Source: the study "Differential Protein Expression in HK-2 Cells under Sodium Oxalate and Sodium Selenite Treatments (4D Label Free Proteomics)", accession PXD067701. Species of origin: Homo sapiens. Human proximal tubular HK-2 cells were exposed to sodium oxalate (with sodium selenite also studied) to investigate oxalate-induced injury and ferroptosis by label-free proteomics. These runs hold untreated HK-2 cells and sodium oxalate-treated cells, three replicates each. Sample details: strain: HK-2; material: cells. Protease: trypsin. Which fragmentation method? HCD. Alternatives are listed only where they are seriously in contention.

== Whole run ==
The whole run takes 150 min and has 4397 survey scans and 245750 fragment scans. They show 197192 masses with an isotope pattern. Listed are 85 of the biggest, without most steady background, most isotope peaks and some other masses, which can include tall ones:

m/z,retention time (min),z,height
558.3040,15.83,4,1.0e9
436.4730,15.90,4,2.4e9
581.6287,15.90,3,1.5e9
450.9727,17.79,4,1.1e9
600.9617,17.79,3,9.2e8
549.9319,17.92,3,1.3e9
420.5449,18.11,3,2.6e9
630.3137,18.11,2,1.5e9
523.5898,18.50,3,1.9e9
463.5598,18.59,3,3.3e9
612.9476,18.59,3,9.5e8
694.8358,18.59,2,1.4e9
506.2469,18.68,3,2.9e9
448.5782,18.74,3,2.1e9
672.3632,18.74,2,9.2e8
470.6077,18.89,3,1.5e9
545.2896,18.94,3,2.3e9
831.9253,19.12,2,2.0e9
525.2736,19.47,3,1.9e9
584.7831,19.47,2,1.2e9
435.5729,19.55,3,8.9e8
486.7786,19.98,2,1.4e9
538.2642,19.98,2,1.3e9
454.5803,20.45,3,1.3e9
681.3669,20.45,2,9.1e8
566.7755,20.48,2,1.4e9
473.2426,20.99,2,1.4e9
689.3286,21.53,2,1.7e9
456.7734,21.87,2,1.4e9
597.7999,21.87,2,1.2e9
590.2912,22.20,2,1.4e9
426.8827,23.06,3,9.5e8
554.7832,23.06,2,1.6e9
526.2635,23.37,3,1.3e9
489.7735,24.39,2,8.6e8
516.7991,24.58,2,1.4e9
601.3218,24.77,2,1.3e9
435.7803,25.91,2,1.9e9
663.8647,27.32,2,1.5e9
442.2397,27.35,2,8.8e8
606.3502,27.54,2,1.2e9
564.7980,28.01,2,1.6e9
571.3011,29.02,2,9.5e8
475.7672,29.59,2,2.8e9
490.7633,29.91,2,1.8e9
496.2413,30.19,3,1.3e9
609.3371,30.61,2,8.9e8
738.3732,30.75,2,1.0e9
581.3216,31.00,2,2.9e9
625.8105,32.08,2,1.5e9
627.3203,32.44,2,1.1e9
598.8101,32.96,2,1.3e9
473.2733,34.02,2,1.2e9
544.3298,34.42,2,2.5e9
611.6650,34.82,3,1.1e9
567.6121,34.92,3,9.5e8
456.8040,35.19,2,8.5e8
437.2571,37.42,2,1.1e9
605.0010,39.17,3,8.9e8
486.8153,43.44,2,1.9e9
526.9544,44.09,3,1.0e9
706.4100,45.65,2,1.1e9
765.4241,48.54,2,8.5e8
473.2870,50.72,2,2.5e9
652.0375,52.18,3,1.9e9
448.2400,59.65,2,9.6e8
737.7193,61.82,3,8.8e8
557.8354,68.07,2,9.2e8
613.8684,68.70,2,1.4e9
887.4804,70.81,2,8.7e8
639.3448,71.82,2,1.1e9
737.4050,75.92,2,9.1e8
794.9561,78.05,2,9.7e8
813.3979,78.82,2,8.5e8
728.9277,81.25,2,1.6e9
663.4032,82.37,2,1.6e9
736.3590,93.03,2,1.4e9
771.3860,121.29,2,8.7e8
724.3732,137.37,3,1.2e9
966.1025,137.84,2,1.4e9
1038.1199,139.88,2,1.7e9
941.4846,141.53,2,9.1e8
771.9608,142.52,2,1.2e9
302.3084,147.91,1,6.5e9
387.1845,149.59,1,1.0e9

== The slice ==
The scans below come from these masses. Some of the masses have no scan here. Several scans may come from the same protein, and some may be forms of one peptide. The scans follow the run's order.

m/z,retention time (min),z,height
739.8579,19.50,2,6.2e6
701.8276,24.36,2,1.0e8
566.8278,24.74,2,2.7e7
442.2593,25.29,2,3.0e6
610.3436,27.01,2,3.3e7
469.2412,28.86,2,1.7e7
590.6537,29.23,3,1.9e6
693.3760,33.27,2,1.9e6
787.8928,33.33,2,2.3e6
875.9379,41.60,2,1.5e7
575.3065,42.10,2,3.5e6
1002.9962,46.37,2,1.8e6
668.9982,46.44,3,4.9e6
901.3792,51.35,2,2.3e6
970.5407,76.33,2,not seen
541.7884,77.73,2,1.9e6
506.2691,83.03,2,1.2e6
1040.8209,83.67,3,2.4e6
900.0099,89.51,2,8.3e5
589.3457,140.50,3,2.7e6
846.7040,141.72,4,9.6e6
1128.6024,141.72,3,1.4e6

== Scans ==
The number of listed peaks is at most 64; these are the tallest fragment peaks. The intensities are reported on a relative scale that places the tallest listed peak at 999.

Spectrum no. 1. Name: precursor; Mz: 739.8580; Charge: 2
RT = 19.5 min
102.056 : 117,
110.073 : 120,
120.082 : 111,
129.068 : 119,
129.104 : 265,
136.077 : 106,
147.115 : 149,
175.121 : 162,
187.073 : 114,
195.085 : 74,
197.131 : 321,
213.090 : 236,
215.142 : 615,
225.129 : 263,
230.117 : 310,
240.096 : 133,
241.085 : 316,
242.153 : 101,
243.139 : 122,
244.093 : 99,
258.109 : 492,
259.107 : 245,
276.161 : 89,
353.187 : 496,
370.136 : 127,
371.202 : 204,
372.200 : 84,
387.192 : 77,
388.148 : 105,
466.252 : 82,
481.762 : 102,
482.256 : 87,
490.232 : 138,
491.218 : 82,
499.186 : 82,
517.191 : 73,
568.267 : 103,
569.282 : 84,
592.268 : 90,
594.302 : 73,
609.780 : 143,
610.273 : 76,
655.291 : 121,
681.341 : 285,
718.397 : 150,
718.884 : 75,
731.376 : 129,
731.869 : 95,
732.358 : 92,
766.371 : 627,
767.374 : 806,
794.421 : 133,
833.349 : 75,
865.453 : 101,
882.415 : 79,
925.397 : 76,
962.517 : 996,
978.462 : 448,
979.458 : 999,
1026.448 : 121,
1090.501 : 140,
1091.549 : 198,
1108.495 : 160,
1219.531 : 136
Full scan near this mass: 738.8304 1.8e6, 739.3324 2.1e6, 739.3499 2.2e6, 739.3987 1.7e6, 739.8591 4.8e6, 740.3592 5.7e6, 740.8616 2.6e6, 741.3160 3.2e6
Identified fragments:
- Imm-E, 102.06
- Imm-Y, 136.08
- y_1, 175.12
- int GGE, 244.09
- b_4, 259.11
- b_5-H2O, 370.14
- b_5, 388.15
- y_3, 466.25
- y_8 2+, 481.76
- b_6-H2O, 499.19
- b_6, 517.19
- y_4, 594.30
- y_5, 681.34
- y_6, 794.42
- y_7, 865.45
- y_8, 962.52
- y_9, 1091.55
Matches:
1) SGGGEEPALSQYQR, firm
From: Nuclear pore complex protein Nup88 (NUP88, Q99567)

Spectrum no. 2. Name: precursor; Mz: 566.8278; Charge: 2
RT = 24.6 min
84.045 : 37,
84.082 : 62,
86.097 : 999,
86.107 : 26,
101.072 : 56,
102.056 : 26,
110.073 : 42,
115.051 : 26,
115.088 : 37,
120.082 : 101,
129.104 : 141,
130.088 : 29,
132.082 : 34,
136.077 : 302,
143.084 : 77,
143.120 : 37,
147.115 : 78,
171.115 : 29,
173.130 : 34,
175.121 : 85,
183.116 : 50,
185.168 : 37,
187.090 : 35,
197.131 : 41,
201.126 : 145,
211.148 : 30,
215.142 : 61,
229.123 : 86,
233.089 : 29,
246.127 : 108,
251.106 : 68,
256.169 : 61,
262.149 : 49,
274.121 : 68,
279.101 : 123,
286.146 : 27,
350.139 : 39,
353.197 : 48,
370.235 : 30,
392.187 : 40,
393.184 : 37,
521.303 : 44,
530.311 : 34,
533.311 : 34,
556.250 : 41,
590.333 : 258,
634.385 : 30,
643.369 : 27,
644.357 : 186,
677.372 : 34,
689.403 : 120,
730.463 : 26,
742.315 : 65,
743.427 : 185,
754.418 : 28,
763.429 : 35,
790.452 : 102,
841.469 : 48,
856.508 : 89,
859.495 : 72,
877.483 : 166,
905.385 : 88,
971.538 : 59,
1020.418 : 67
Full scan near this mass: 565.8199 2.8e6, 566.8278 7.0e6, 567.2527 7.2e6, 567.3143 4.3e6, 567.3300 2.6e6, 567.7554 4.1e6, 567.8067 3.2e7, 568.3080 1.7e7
Identified fragments:
- Imm-L/I, 86.10
- a_2, 115.09
- b_2, 143.08
- y_1, 175.12
- b_3, 256.17
- y_5, 533.31
- y_6, 590.33
- y_7, 689.40
- y_8, 790.45
- y_9, 877.48
Matches:
1) AALSTVGSAISR, firm
From: Tumor protein D54 (TPD52L2, O43399)

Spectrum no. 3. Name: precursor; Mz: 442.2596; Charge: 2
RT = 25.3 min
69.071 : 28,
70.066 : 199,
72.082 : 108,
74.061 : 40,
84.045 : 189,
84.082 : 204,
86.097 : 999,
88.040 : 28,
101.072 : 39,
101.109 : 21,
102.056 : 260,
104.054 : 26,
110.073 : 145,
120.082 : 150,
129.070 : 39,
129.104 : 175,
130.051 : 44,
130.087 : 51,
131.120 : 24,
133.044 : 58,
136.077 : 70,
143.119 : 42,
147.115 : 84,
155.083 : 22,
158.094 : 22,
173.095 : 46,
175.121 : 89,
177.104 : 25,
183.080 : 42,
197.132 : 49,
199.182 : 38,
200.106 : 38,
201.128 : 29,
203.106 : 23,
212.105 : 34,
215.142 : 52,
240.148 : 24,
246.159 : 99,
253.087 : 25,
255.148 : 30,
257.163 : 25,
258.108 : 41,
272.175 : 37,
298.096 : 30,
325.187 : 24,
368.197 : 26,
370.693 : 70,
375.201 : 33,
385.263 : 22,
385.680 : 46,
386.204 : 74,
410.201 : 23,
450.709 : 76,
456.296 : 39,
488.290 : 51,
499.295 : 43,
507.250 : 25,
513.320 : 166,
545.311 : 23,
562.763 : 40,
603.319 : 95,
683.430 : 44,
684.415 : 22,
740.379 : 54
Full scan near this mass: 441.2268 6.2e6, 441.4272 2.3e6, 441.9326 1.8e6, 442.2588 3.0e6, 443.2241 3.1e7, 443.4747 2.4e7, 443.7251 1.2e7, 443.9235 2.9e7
Identified fragments:
- Imm-P, 70.07
- Imm-E-H2O, 84.05
- Imm-L/I, 86.10
- a_1, 102.06
- y_1-NH3, 158.09
- a_2, 173.10
- y_1, 175.12
- b_2-H2O, 183.08
- y_2-NH3, 255.15
- y_5 2+, 257.16
- b_3, 258.11
- y_2, 272.18
- y_3, 385.26
- b_5-H2O, 410.20
- y_4, 456.30
- y_5, 513.32
- y_7, 683.43
Matches:
1) EAGLGALPR, good
From: Peroxisomal membrane protein 2 (PXMP2, Q9NR77)

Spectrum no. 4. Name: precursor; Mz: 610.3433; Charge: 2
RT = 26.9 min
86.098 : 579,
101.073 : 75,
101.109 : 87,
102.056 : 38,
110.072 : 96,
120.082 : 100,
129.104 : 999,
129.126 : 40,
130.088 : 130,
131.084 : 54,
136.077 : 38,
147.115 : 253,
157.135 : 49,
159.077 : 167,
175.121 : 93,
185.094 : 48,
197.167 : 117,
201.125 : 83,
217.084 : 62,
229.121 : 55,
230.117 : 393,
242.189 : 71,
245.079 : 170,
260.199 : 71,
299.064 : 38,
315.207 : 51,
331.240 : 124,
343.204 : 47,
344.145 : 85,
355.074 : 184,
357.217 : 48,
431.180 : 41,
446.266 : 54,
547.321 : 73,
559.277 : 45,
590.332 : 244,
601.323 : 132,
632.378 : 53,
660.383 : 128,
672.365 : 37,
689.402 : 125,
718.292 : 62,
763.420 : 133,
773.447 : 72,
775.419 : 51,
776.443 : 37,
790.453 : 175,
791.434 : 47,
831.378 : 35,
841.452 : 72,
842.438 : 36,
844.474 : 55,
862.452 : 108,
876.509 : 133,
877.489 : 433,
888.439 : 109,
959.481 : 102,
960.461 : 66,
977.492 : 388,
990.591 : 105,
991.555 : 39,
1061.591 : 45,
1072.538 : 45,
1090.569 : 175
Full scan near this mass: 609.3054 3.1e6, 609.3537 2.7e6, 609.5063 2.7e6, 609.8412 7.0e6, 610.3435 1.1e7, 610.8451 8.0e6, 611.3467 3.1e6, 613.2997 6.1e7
Against scan 2, the neutral mass is about 87.03 Da heavier. The peaks in common include scan 2's y_1, y_6, y_7, y_8 and y_9. Moved by the same mass: that scan's b_2 to 230.12 (b_3 here), b_3 to 343.20 (b_4 here).
Identified fragments:
- Imm-L/I, 86.10
- a_2, 131.08
- b_2, 159.08
- y_1, 175.12
- b_3, 230.12
- a_4, 315.21
- b_4, 343.20
- y_4, 446.27
- y_6, 590.33
- p-H2O 2+, 601.32
- y_7-NH3, 672.37
- y_7, 689.40
- y_8, 790.45
- y_9, 877.49
- y_11, 1061.59
Matches:
1) SAALSTVGSAISR, firm
From: Tumor protein D54 (TPD52L2, O43399)

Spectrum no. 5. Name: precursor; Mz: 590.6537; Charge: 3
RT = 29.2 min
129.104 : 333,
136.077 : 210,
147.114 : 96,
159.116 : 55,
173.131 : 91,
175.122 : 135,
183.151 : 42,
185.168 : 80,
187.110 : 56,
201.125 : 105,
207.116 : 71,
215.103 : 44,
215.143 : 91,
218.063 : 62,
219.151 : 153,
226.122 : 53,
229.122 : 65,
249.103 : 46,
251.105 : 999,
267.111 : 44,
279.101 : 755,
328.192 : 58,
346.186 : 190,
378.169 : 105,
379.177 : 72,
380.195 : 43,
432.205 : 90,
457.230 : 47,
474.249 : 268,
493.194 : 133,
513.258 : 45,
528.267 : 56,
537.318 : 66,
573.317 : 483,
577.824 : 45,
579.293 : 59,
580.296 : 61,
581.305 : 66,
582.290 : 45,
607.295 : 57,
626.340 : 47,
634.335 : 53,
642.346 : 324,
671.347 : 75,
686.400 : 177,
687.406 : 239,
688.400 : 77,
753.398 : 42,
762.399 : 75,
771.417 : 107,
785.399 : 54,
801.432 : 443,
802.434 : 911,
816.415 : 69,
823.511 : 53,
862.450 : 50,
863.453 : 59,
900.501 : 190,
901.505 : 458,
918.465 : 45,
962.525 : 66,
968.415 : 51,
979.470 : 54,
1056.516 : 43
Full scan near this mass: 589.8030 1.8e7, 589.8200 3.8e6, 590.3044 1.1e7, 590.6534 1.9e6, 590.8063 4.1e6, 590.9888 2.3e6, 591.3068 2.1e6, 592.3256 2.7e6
Identified fragments:
- y_1, 175.12
- a_2, 219.15
- y_3, 432.21
- b_4, 513.26
- y_4-NH3, 528.27
- b_5, 626.34
- y_5, 642.35
- y_6-NH3, 753.40
- y_12 2+, 762.40
Matches:
1) FVEHILC(cam)TKPLPC(cam)R, tentative
From: Nuclear pore complex protein Nup88 (NUP88, Q99567), if the peptide is right

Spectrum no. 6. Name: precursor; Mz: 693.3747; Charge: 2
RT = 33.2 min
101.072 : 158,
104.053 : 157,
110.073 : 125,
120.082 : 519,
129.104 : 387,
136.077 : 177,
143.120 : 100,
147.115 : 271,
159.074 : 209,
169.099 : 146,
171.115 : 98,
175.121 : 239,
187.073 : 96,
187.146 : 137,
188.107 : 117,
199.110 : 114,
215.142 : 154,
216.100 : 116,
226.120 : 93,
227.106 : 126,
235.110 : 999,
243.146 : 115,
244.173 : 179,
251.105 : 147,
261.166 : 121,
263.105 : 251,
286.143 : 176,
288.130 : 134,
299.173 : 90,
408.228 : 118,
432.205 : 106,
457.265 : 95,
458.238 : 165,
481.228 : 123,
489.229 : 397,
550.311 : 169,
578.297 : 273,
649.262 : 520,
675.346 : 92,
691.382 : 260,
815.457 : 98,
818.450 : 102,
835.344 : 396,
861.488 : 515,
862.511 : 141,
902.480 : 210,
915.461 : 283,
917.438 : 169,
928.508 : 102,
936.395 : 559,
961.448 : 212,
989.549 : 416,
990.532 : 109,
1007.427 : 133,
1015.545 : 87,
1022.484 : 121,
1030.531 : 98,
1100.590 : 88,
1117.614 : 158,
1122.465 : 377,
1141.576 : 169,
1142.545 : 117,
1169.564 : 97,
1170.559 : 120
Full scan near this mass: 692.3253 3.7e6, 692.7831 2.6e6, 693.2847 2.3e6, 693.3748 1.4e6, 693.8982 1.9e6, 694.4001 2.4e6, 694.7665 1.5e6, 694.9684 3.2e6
Identified fragments:
- Imm-M, 104.05
- Imm-H, 110.07
- y_1-H2O, 129.10
- Imm-Y, 136.08
- y_1, 147.12
Matches:
1) IDAMHGVVGPYVK, speculative
From: Phosphoglucomutase-1 (PGM1, P36871), if the peptide is right

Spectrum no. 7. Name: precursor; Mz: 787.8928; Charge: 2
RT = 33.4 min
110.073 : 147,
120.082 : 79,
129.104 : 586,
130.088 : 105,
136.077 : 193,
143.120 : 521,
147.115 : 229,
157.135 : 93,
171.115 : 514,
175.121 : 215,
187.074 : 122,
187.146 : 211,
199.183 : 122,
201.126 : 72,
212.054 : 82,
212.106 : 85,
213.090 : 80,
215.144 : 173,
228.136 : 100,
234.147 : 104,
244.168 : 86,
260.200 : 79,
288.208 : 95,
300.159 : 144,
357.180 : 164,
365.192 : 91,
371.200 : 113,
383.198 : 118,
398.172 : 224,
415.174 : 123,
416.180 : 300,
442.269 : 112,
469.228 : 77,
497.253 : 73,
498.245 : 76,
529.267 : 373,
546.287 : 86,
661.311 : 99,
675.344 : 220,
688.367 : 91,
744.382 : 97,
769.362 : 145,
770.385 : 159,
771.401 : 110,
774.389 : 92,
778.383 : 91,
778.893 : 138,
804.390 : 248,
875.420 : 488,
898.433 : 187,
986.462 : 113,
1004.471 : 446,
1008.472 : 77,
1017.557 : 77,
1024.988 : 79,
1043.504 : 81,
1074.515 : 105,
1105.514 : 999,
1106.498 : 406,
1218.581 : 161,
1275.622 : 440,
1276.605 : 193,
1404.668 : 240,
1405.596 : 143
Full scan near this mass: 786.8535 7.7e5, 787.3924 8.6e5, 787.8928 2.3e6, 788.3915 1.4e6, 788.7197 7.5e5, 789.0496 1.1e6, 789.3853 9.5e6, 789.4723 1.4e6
Identified fragments:
- a_2, 143.12
- b_2, 171.12
- y_1, 175.12
- int EG, 187.07
- int LT-CO, 187.15
- int LT, 215.14
- y_2, 288.21
- b_3, 300.16
- b_4, 357.18
- y_4-NH3, 529.27
- y_4, 546.29
- y_5, 675.34
- b_8, 771.40
- p-H2O 2+, 778.89
- y_6, 804.39
- y_7, 875.42
- y_8-H2O, 986.46
- y_8, 1004.47
- y_9, 1105.51
- y_10, 1218.58
- y_11, 1275.62
- y_12, 1404.67
Matches:
1) AVEGLTEAEEEELR, firm
From: Tumor protein D54 (TPD52L2, O43399)

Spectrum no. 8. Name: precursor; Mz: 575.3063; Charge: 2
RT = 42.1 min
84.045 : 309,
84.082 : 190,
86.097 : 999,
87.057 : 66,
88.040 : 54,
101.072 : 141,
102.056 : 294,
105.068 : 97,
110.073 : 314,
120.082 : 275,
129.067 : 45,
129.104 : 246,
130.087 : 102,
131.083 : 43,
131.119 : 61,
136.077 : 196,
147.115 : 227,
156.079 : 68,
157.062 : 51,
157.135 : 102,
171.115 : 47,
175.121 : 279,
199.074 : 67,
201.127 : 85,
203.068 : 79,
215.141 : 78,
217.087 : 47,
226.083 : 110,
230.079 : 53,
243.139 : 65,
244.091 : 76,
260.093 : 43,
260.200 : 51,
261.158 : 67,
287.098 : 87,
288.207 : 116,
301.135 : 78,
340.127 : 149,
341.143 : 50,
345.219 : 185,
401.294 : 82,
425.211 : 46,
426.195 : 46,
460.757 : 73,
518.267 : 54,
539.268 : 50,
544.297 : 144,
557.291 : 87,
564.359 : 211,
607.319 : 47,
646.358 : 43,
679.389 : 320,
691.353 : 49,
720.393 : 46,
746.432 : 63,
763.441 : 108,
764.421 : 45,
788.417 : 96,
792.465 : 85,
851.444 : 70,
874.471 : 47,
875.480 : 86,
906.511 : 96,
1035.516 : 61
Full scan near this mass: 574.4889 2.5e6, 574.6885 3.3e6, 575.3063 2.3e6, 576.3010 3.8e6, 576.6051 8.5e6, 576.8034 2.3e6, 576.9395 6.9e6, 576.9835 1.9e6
Identified fragments:
- Imm-E-H2O, 84.05
- Imm-L/I, 86.10
- Imm-N, 87.06
- Imm-D, 88.04
- a_1, 102.06
- Imm-Y, 136.08
- y_1, 175.12
- b_2-H2O, 226.08
- b_2, 244.09
- y_2, 288.21
- b_3-H2O, 340.13
- y_3, 401.29
- y_4, 564.36
- y_5, 679.39
- y_6, 792.47
- y_7, 906.51
Matches:
1) ENNLDYIIR, firm
From: Serine/threonine-protein phosphatase 5 (PPP5C, P53041)

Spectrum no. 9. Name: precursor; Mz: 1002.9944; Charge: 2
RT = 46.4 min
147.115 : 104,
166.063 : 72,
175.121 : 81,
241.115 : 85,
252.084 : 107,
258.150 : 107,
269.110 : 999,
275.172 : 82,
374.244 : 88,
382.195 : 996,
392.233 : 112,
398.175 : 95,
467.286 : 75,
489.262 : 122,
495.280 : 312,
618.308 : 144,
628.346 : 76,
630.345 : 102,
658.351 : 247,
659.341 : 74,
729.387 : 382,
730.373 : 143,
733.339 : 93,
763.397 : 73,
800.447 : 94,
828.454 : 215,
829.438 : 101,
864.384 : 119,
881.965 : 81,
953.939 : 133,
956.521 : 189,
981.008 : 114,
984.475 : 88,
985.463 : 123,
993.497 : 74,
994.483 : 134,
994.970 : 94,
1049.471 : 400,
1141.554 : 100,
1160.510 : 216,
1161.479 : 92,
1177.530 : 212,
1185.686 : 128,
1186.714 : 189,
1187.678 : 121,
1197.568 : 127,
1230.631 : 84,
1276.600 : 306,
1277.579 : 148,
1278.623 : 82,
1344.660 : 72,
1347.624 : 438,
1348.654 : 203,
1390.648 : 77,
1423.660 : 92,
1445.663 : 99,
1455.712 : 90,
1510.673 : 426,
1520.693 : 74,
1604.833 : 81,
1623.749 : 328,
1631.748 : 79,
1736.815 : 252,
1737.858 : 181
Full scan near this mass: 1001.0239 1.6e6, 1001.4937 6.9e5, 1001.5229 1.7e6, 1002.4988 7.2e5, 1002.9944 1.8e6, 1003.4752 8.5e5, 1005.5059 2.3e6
Identified fragments:
- y_1, 147.12
- a_2, 241.12
- y_2-NH3, 258.15
- b_2, 269.11
- y_2, 275.17
- y_3, 374.24
- b_3, 382.20
- a_4, 467.29
- y_4, 489.26
- b_4, 495.28
- y_5, 618.31
- b_5, 658.35
- b_6, 729.39
- y_6, 733.34
- b_7, 828.45
- y_7, 864.38
- b_8, 956.52
- p-NH3 2+, 994.48
- y_9, 1049.47
- y_10-NH3, 1160.51
- y_10, 1177.53
- y_11, 1276.60
- y_12, 1347.62
- y_13, 1510.67
- y_14, 1623.75
- b_14, 1631.75
Matches:
1) MHLLYAVQGQMDEDVQK, firm
From: Ankycorbin (RAI14, Q9P0K7)

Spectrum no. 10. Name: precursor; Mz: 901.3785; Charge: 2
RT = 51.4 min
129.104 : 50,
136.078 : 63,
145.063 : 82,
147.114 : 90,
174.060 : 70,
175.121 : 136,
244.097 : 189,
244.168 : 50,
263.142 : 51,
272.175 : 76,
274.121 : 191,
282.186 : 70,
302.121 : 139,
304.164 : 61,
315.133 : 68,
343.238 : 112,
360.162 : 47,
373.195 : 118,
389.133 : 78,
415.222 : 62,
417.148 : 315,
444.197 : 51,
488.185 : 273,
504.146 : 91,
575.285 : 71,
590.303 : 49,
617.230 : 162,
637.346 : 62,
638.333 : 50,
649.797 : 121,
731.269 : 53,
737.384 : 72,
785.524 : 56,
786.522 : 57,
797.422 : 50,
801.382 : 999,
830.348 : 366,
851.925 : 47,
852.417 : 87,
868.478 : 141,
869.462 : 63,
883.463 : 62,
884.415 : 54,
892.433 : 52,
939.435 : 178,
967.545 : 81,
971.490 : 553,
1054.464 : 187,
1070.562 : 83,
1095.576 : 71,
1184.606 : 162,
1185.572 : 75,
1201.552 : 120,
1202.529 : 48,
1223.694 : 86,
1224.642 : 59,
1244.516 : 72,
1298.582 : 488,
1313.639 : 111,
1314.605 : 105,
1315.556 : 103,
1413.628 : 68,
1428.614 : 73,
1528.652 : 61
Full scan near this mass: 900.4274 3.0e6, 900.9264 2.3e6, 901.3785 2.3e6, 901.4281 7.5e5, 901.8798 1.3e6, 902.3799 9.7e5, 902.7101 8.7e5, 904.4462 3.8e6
Identified fragments:
- y_1-H2O, 129.10
- b_2, 145.06
- y_1, 147.11
- y_3, 343.24
- b_4, 389.13
- y_5, 590.30
- y_11 2+, 649.80
- y_8, 939.44
- y_9, 1054.46
- y_11, 1298.58
- y_13, 1528.65
Matches:
1) SGEDDPFDSDFSC(cam)PVK, firm
From: Nuclear pore complex protein Nup88 (NUP88, Q99567)

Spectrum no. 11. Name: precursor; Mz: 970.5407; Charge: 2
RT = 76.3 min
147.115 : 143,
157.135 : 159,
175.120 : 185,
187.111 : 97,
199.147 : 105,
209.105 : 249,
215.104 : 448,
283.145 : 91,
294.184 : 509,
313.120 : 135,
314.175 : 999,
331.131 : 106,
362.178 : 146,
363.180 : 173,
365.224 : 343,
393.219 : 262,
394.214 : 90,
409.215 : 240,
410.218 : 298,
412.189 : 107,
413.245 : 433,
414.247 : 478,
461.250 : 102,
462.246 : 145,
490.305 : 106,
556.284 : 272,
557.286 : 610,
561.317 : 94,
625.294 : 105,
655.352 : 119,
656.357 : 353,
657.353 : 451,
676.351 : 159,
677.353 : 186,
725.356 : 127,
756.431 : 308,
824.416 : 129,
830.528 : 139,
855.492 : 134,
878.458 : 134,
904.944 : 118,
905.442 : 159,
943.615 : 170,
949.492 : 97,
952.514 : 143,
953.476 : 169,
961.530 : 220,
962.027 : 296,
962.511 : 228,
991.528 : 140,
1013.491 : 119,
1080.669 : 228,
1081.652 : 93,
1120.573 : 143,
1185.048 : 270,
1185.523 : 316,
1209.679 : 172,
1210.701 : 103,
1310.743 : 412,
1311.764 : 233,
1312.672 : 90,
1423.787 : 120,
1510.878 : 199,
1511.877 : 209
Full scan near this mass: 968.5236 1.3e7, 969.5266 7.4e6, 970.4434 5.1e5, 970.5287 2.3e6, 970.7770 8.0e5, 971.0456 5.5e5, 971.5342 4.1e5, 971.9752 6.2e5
Identified fragments:
- y_1, 175.12
- b_3-H2O, 313.12
- b_3, 331.13
- b_4-H2O, 412.19
- y_4, 490.31
- y_7, 830.53
- y_8, 943.62
- p-H2O 2+, 961.53
- p-NH3 2+, 962.03
- y_9, 1080.67
- y_10, 1209.68
- y_11, 1310.74
- y_13, 1510.88
- y_13 iso1, 1511.88
Matches:
1) ENSVSITEHLQVITTLR, good
From: Ankycorbin (RAI14, Q9P0K7)

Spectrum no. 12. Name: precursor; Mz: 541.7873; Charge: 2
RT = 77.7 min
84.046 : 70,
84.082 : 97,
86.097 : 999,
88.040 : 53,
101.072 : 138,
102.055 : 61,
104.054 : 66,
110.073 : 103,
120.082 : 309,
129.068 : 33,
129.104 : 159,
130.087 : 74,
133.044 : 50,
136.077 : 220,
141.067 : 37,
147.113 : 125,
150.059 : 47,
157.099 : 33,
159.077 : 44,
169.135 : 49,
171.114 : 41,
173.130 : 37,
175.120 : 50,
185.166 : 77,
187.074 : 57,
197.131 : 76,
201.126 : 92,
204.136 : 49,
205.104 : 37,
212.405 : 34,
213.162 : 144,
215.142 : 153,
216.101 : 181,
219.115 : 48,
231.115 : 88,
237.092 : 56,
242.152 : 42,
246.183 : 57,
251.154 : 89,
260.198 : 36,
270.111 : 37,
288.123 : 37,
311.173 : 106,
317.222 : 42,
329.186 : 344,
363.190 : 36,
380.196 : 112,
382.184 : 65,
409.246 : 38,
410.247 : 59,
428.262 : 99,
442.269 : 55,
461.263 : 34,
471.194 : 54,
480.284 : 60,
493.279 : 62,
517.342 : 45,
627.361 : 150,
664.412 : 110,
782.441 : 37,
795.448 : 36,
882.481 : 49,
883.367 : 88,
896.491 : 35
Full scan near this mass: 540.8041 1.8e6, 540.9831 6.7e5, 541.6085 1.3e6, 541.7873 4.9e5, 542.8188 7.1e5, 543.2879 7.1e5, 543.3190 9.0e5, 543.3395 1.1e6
Identified fragments:
- Imm-K-NH3, 84.08
- Imm-L/I, 86.10
- Imm-D, 88.04
- Imm-M, 104.05
- Imm-F, 120.08
- y_1-H2O, 129.10
- y_1-NH3, 130.09
- y_1, 147.11
- a_2, 159.08
- b_2, 187.07
- y_2, 204.14
- b_3-H2O, 270.11
- b_3, 288.12
- y_3, 317.22
- y_5, 517.34
- y_6, 664.41
- y_7, 795.45
- y_8, 896.49
Matches:
1) ADTMFSLLGK, good
From: Thiopurine S-methyltransferase (TPMT, P51580)

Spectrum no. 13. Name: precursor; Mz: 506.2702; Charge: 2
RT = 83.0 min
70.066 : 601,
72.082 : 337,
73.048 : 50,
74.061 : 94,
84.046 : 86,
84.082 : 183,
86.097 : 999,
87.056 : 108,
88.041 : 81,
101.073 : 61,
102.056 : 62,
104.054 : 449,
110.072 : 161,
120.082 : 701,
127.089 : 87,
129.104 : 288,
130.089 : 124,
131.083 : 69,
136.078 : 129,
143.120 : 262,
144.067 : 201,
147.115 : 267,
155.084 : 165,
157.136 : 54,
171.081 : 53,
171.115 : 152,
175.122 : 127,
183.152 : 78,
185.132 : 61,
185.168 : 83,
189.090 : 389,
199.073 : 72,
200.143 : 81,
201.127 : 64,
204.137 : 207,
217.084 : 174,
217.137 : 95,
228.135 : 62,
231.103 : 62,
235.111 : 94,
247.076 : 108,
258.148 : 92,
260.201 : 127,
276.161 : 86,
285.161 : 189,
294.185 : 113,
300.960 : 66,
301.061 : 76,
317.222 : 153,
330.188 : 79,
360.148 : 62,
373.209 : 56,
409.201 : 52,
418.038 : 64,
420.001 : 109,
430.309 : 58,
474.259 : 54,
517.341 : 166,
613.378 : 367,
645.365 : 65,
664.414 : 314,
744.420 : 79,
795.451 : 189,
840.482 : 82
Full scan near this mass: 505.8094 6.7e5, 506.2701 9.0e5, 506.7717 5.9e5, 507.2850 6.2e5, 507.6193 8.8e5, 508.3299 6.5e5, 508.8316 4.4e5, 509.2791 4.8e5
Relative to scan 12, the neutral mass is about 71.03 Da lighter. The peaks in common include that scan's y_1, y_2, y_3, y_5, y_6 and y_7. Shifted by that mass: scan 12's b_3 to 217.08 (b_2 here).
Identified fragments:
- Imm-T, 74.06
- Imm-K-NH3, 84.08
- Imm-L/I, 86.10
- a_1, 88.04
- Imm-M, 104.05
- Imm-F, 120.08
- y_1-H2O, 129.10
- y_1-NH3, 130.09
- int LG-CO, 143.12
- y_1, 147.12
- int LG, 171.12
- a_2, 189.09
- b_2-H2O, 199.07
- int SL, 201.13
- y_2, 204.14
- b_2, 217.08
- int FS, 235.11
- y_3, 317.22
- y_4, 430.31
- y_5, 517.34
- y_6, 664.41
- y_7, 795.45
Matches:
1) DTMFSLLGK, firm
From: Thiopurine S-methyltransferase (TPMT, P51580)

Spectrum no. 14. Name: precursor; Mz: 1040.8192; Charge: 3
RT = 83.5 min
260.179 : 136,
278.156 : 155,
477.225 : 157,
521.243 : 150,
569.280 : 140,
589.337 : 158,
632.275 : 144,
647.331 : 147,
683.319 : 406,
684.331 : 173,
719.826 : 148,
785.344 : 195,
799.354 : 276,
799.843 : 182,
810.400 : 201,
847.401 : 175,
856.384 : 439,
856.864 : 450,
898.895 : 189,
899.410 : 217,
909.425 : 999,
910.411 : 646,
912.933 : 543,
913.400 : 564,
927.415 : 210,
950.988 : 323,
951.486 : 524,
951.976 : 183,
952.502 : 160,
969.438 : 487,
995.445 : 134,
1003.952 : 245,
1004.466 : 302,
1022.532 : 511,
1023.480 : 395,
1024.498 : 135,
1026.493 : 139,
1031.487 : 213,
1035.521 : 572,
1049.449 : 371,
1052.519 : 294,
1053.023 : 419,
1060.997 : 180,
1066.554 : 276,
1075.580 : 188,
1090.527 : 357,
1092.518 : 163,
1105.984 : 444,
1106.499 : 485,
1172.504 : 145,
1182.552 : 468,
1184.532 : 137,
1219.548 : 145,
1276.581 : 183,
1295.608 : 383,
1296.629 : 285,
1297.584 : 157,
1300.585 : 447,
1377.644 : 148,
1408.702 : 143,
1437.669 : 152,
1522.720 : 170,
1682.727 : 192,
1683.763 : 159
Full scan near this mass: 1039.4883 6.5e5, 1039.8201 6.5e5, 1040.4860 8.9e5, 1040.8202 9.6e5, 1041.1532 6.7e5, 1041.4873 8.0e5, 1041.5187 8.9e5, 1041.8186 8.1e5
Identified fragments:
- y_2, 278.16
- b_9 2+, 521.24
- y_4, 569.28
- int PENYQ, 632.28
- b_6, 683.32
- b_13 2+, 799.35
- b_14 2+, 856.86
- y_7, 909.43
- b_8-NH3, 910.41
- b_15 2+, 913.40
- b_9-H2O, 1023.48
- b_18 2+, 1106.50
- y_9, 1182.55
- b_20 2+, 1219.55
- b_21 2+, 1276.58
- y_10, 1295.61
- b_11, 1300.59
- y_11, 1408.70
- b_12, 1437.67
- y_13, 1683.76
Matches:
1) NARPEDLMNMQHC(cam)N(deam)LLC(cam)LPENYQMK, good
From: N-alpha-acetyltransferase 10 (NAA10, P41227)

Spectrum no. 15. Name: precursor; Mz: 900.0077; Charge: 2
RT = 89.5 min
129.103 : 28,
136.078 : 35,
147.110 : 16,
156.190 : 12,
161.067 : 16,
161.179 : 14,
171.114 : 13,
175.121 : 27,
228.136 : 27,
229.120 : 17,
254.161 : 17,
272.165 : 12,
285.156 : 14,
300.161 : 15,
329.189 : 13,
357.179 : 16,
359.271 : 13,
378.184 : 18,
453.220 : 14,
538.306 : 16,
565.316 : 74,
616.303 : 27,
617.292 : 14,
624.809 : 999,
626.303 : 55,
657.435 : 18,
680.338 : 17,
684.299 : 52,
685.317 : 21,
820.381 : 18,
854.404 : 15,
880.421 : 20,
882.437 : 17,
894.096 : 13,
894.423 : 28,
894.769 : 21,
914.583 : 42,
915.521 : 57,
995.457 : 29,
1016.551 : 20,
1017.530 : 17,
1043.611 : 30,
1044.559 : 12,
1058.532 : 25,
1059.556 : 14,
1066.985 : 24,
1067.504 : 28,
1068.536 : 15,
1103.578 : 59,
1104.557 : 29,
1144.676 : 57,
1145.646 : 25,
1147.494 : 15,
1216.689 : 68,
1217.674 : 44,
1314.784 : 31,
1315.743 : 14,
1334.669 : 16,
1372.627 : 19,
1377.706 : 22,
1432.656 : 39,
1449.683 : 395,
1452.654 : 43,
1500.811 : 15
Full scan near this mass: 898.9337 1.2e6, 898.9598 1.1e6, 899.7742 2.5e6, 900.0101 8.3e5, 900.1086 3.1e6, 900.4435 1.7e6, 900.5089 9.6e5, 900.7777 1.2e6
Identified fragments:
- b_2, 171.11
- y_1, 175.12
- b_5-NH3, 453.22
- b_6-H2O, 565.32
- y_8, 915.52
- y_9, 1016.55
- y_10, 1103.58
- y_11, 1216.69
- y_14, 1500.81
Matches:
1) IGQNGILSTPAVSC(cam)IIR, fair
From: Phosphoglucomutase-1 (PGM1, P36871) (or a close relative), if the peptide is right

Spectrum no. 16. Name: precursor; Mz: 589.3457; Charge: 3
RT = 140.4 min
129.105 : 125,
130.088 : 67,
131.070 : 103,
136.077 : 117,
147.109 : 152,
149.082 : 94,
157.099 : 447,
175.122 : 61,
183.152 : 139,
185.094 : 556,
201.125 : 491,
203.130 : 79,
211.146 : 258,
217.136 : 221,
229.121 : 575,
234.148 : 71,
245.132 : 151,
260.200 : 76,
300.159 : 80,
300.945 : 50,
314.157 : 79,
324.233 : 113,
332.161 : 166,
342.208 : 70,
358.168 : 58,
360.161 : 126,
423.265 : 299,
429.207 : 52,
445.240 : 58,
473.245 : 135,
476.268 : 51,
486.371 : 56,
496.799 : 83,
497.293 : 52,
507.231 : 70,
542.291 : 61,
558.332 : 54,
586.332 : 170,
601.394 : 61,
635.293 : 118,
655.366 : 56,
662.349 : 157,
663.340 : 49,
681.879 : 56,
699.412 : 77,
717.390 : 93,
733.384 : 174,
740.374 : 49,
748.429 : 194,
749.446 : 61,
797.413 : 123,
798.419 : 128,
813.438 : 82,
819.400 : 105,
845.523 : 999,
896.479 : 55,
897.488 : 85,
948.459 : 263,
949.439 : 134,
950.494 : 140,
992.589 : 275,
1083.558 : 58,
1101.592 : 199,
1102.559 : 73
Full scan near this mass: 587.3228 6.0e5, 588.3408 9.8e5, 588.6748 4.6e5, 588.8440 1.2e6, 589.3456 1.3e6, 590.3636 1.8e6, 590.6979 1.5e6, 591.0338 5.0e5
Identified fragments:
- y_1-H2O, 129.11
- y_1-NH3, 130.09
- a_2, 201.13
- b_2, 229.12
- y_2, 234.15
- b_3, 342.21
- y_11-H2O 2+, 542.29
- y_6, 662.35
- y_7, 733.38
- y_11, 1101.59
Matches:
1) DLLPLLPGTIAGEIESK, good
From: Integrin beta-8 (ITGB8, P26012)

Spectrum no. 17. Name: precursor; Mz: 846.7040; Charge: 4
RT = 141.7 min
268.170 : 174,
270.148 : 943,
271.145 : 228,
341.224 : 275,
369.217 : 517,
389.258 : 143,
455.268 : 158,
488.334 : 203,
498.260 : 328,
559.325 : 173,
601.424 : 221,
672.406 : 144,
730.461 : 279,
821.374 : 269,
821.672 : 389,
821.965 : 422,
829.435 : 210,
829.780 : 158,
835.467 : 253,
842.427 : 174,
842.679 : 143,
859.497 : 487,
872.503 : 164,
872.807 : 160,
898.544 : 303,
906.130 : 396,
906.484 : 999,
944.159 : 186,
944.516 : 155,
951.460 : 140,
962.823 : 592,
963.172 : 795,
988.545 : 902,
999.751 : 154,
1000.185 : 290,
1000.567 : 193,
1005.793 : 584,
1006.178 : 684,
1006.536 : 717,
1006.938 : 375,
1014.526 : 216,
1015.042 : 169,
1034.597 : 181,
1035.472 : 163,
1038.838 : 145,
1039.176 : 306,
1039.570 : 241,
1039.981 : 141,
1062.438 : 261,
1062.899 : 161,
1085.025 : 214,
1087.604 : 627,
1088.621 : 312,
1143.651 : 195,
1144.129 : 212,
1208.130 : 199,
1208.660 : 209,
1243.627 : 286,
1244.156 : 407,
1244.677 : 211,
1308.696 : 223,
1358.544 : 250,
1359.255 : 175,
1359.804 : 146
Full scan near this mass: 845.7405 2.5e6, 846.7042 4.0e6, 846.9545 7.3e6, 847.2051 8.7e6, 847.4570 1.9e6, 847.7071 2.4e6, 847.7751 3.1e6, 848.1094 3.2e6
Identified fragments:
- b_3, 270.15
- b_4, 369.22
- y_3, 389.26
- b_5, 498.26
- y_21 3+, 829.44
- b_23 3+, 842.43
- y_7, 859.50
- y_23 3+, 906.13
- b_10-H2O, 951.46
- y_25 3+, 962.82
- y_8, 988.55
- b_20 2+, 1085.03
- y_9, 1087.60
- y_20 2+, 1208.13
Matches:
1) TPAVEGLTEAEEEELRAELTKVEEEIVTLR, good
From: Tumor protein D54 (TPD52L2, O43399)

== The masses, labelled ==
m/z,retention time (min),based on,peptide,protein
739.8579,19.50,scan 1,SGGGEEPALSQYQR,NUP88
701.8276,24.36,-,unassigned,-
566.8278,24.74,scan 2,AALSTVGSAISR,TPD52L2
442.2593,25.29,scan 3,EAGLGALPR,PXMP2
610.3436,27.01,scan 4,SAALSTVGSAISR,TPD52L2
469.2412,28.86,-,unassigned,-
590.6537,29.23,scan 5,FVEHILC(cam)TKPLPC(cam)R (uncertain),"NUP88, if the peptide is right"
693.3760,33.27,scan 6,IDAMHGVVGPYVK (only a guess),"PGM1, if the peptide is right"
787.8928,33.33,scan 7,AVEGLTEAEEEELR,TPD52L2
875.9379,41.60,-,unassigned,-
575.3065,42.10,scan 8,ENNLDYIIR,PPP5C
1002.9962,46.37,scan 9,MHLLYAVQGQMDEDVQK,RAI14
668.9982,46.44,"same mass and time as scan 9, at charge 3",MHLLYAVQGQMDEDVQK,RAI14
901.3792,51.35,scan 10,SGEDDPFDSDFSC(cam)PVK,NUP88
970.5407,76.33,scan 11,ENSVSITEHLQVITTLR,RAI14
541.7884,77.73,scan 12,ADTMFSLLGK,TPMT
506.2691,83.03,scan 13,DTMFSLLGK,TPMT
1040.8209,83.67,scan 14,NARPEDLMNMQHC(cam)N(deam)LLC(cam)LPENYQMK,NAA10
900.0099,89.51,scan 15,IGQNGILSTPAVSC(cam)IIR (uncertain),"PGM1 (or a close relative), if the peptide is right"
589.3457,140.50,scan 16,DLLPLLPGTIAGEIESK,ITGB8
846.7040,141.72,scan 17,TPAVEGLTEAEEEELRAELTKVEEEIVTLR,TPD52L2
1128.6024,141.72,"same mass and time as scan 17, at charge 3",TPAVEGLTEAEEEELRAELTKVEEEIVTLR,TPD52L2

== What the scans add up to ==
- Scans 1 and 10: 2 peptides of Nuclear pore complex protein Nup88 (NUP88, Q99567). These scans cover residues 87-100 and 379-394 of its 741 residues. Scan 5 may belong here too.
- Scans 2, 4, 7 and 17: 4 peptides of Tumor protein D54 (TPD52L2, O43399). These scans cover residues 35-64 and 141-153 of its 206 residues.
- Scans 9 and 11: 2 peptides of Ankycorbin (RAI14, Q9P0K7). These scans cover residues 725-741 and 948-964 of its 980 residues.
- Scans 12 and 13: 2 peptides of Thiopurine S-methyltransferase (TPMT, P51580). These scans cover residues 167-176 of its 245 residues.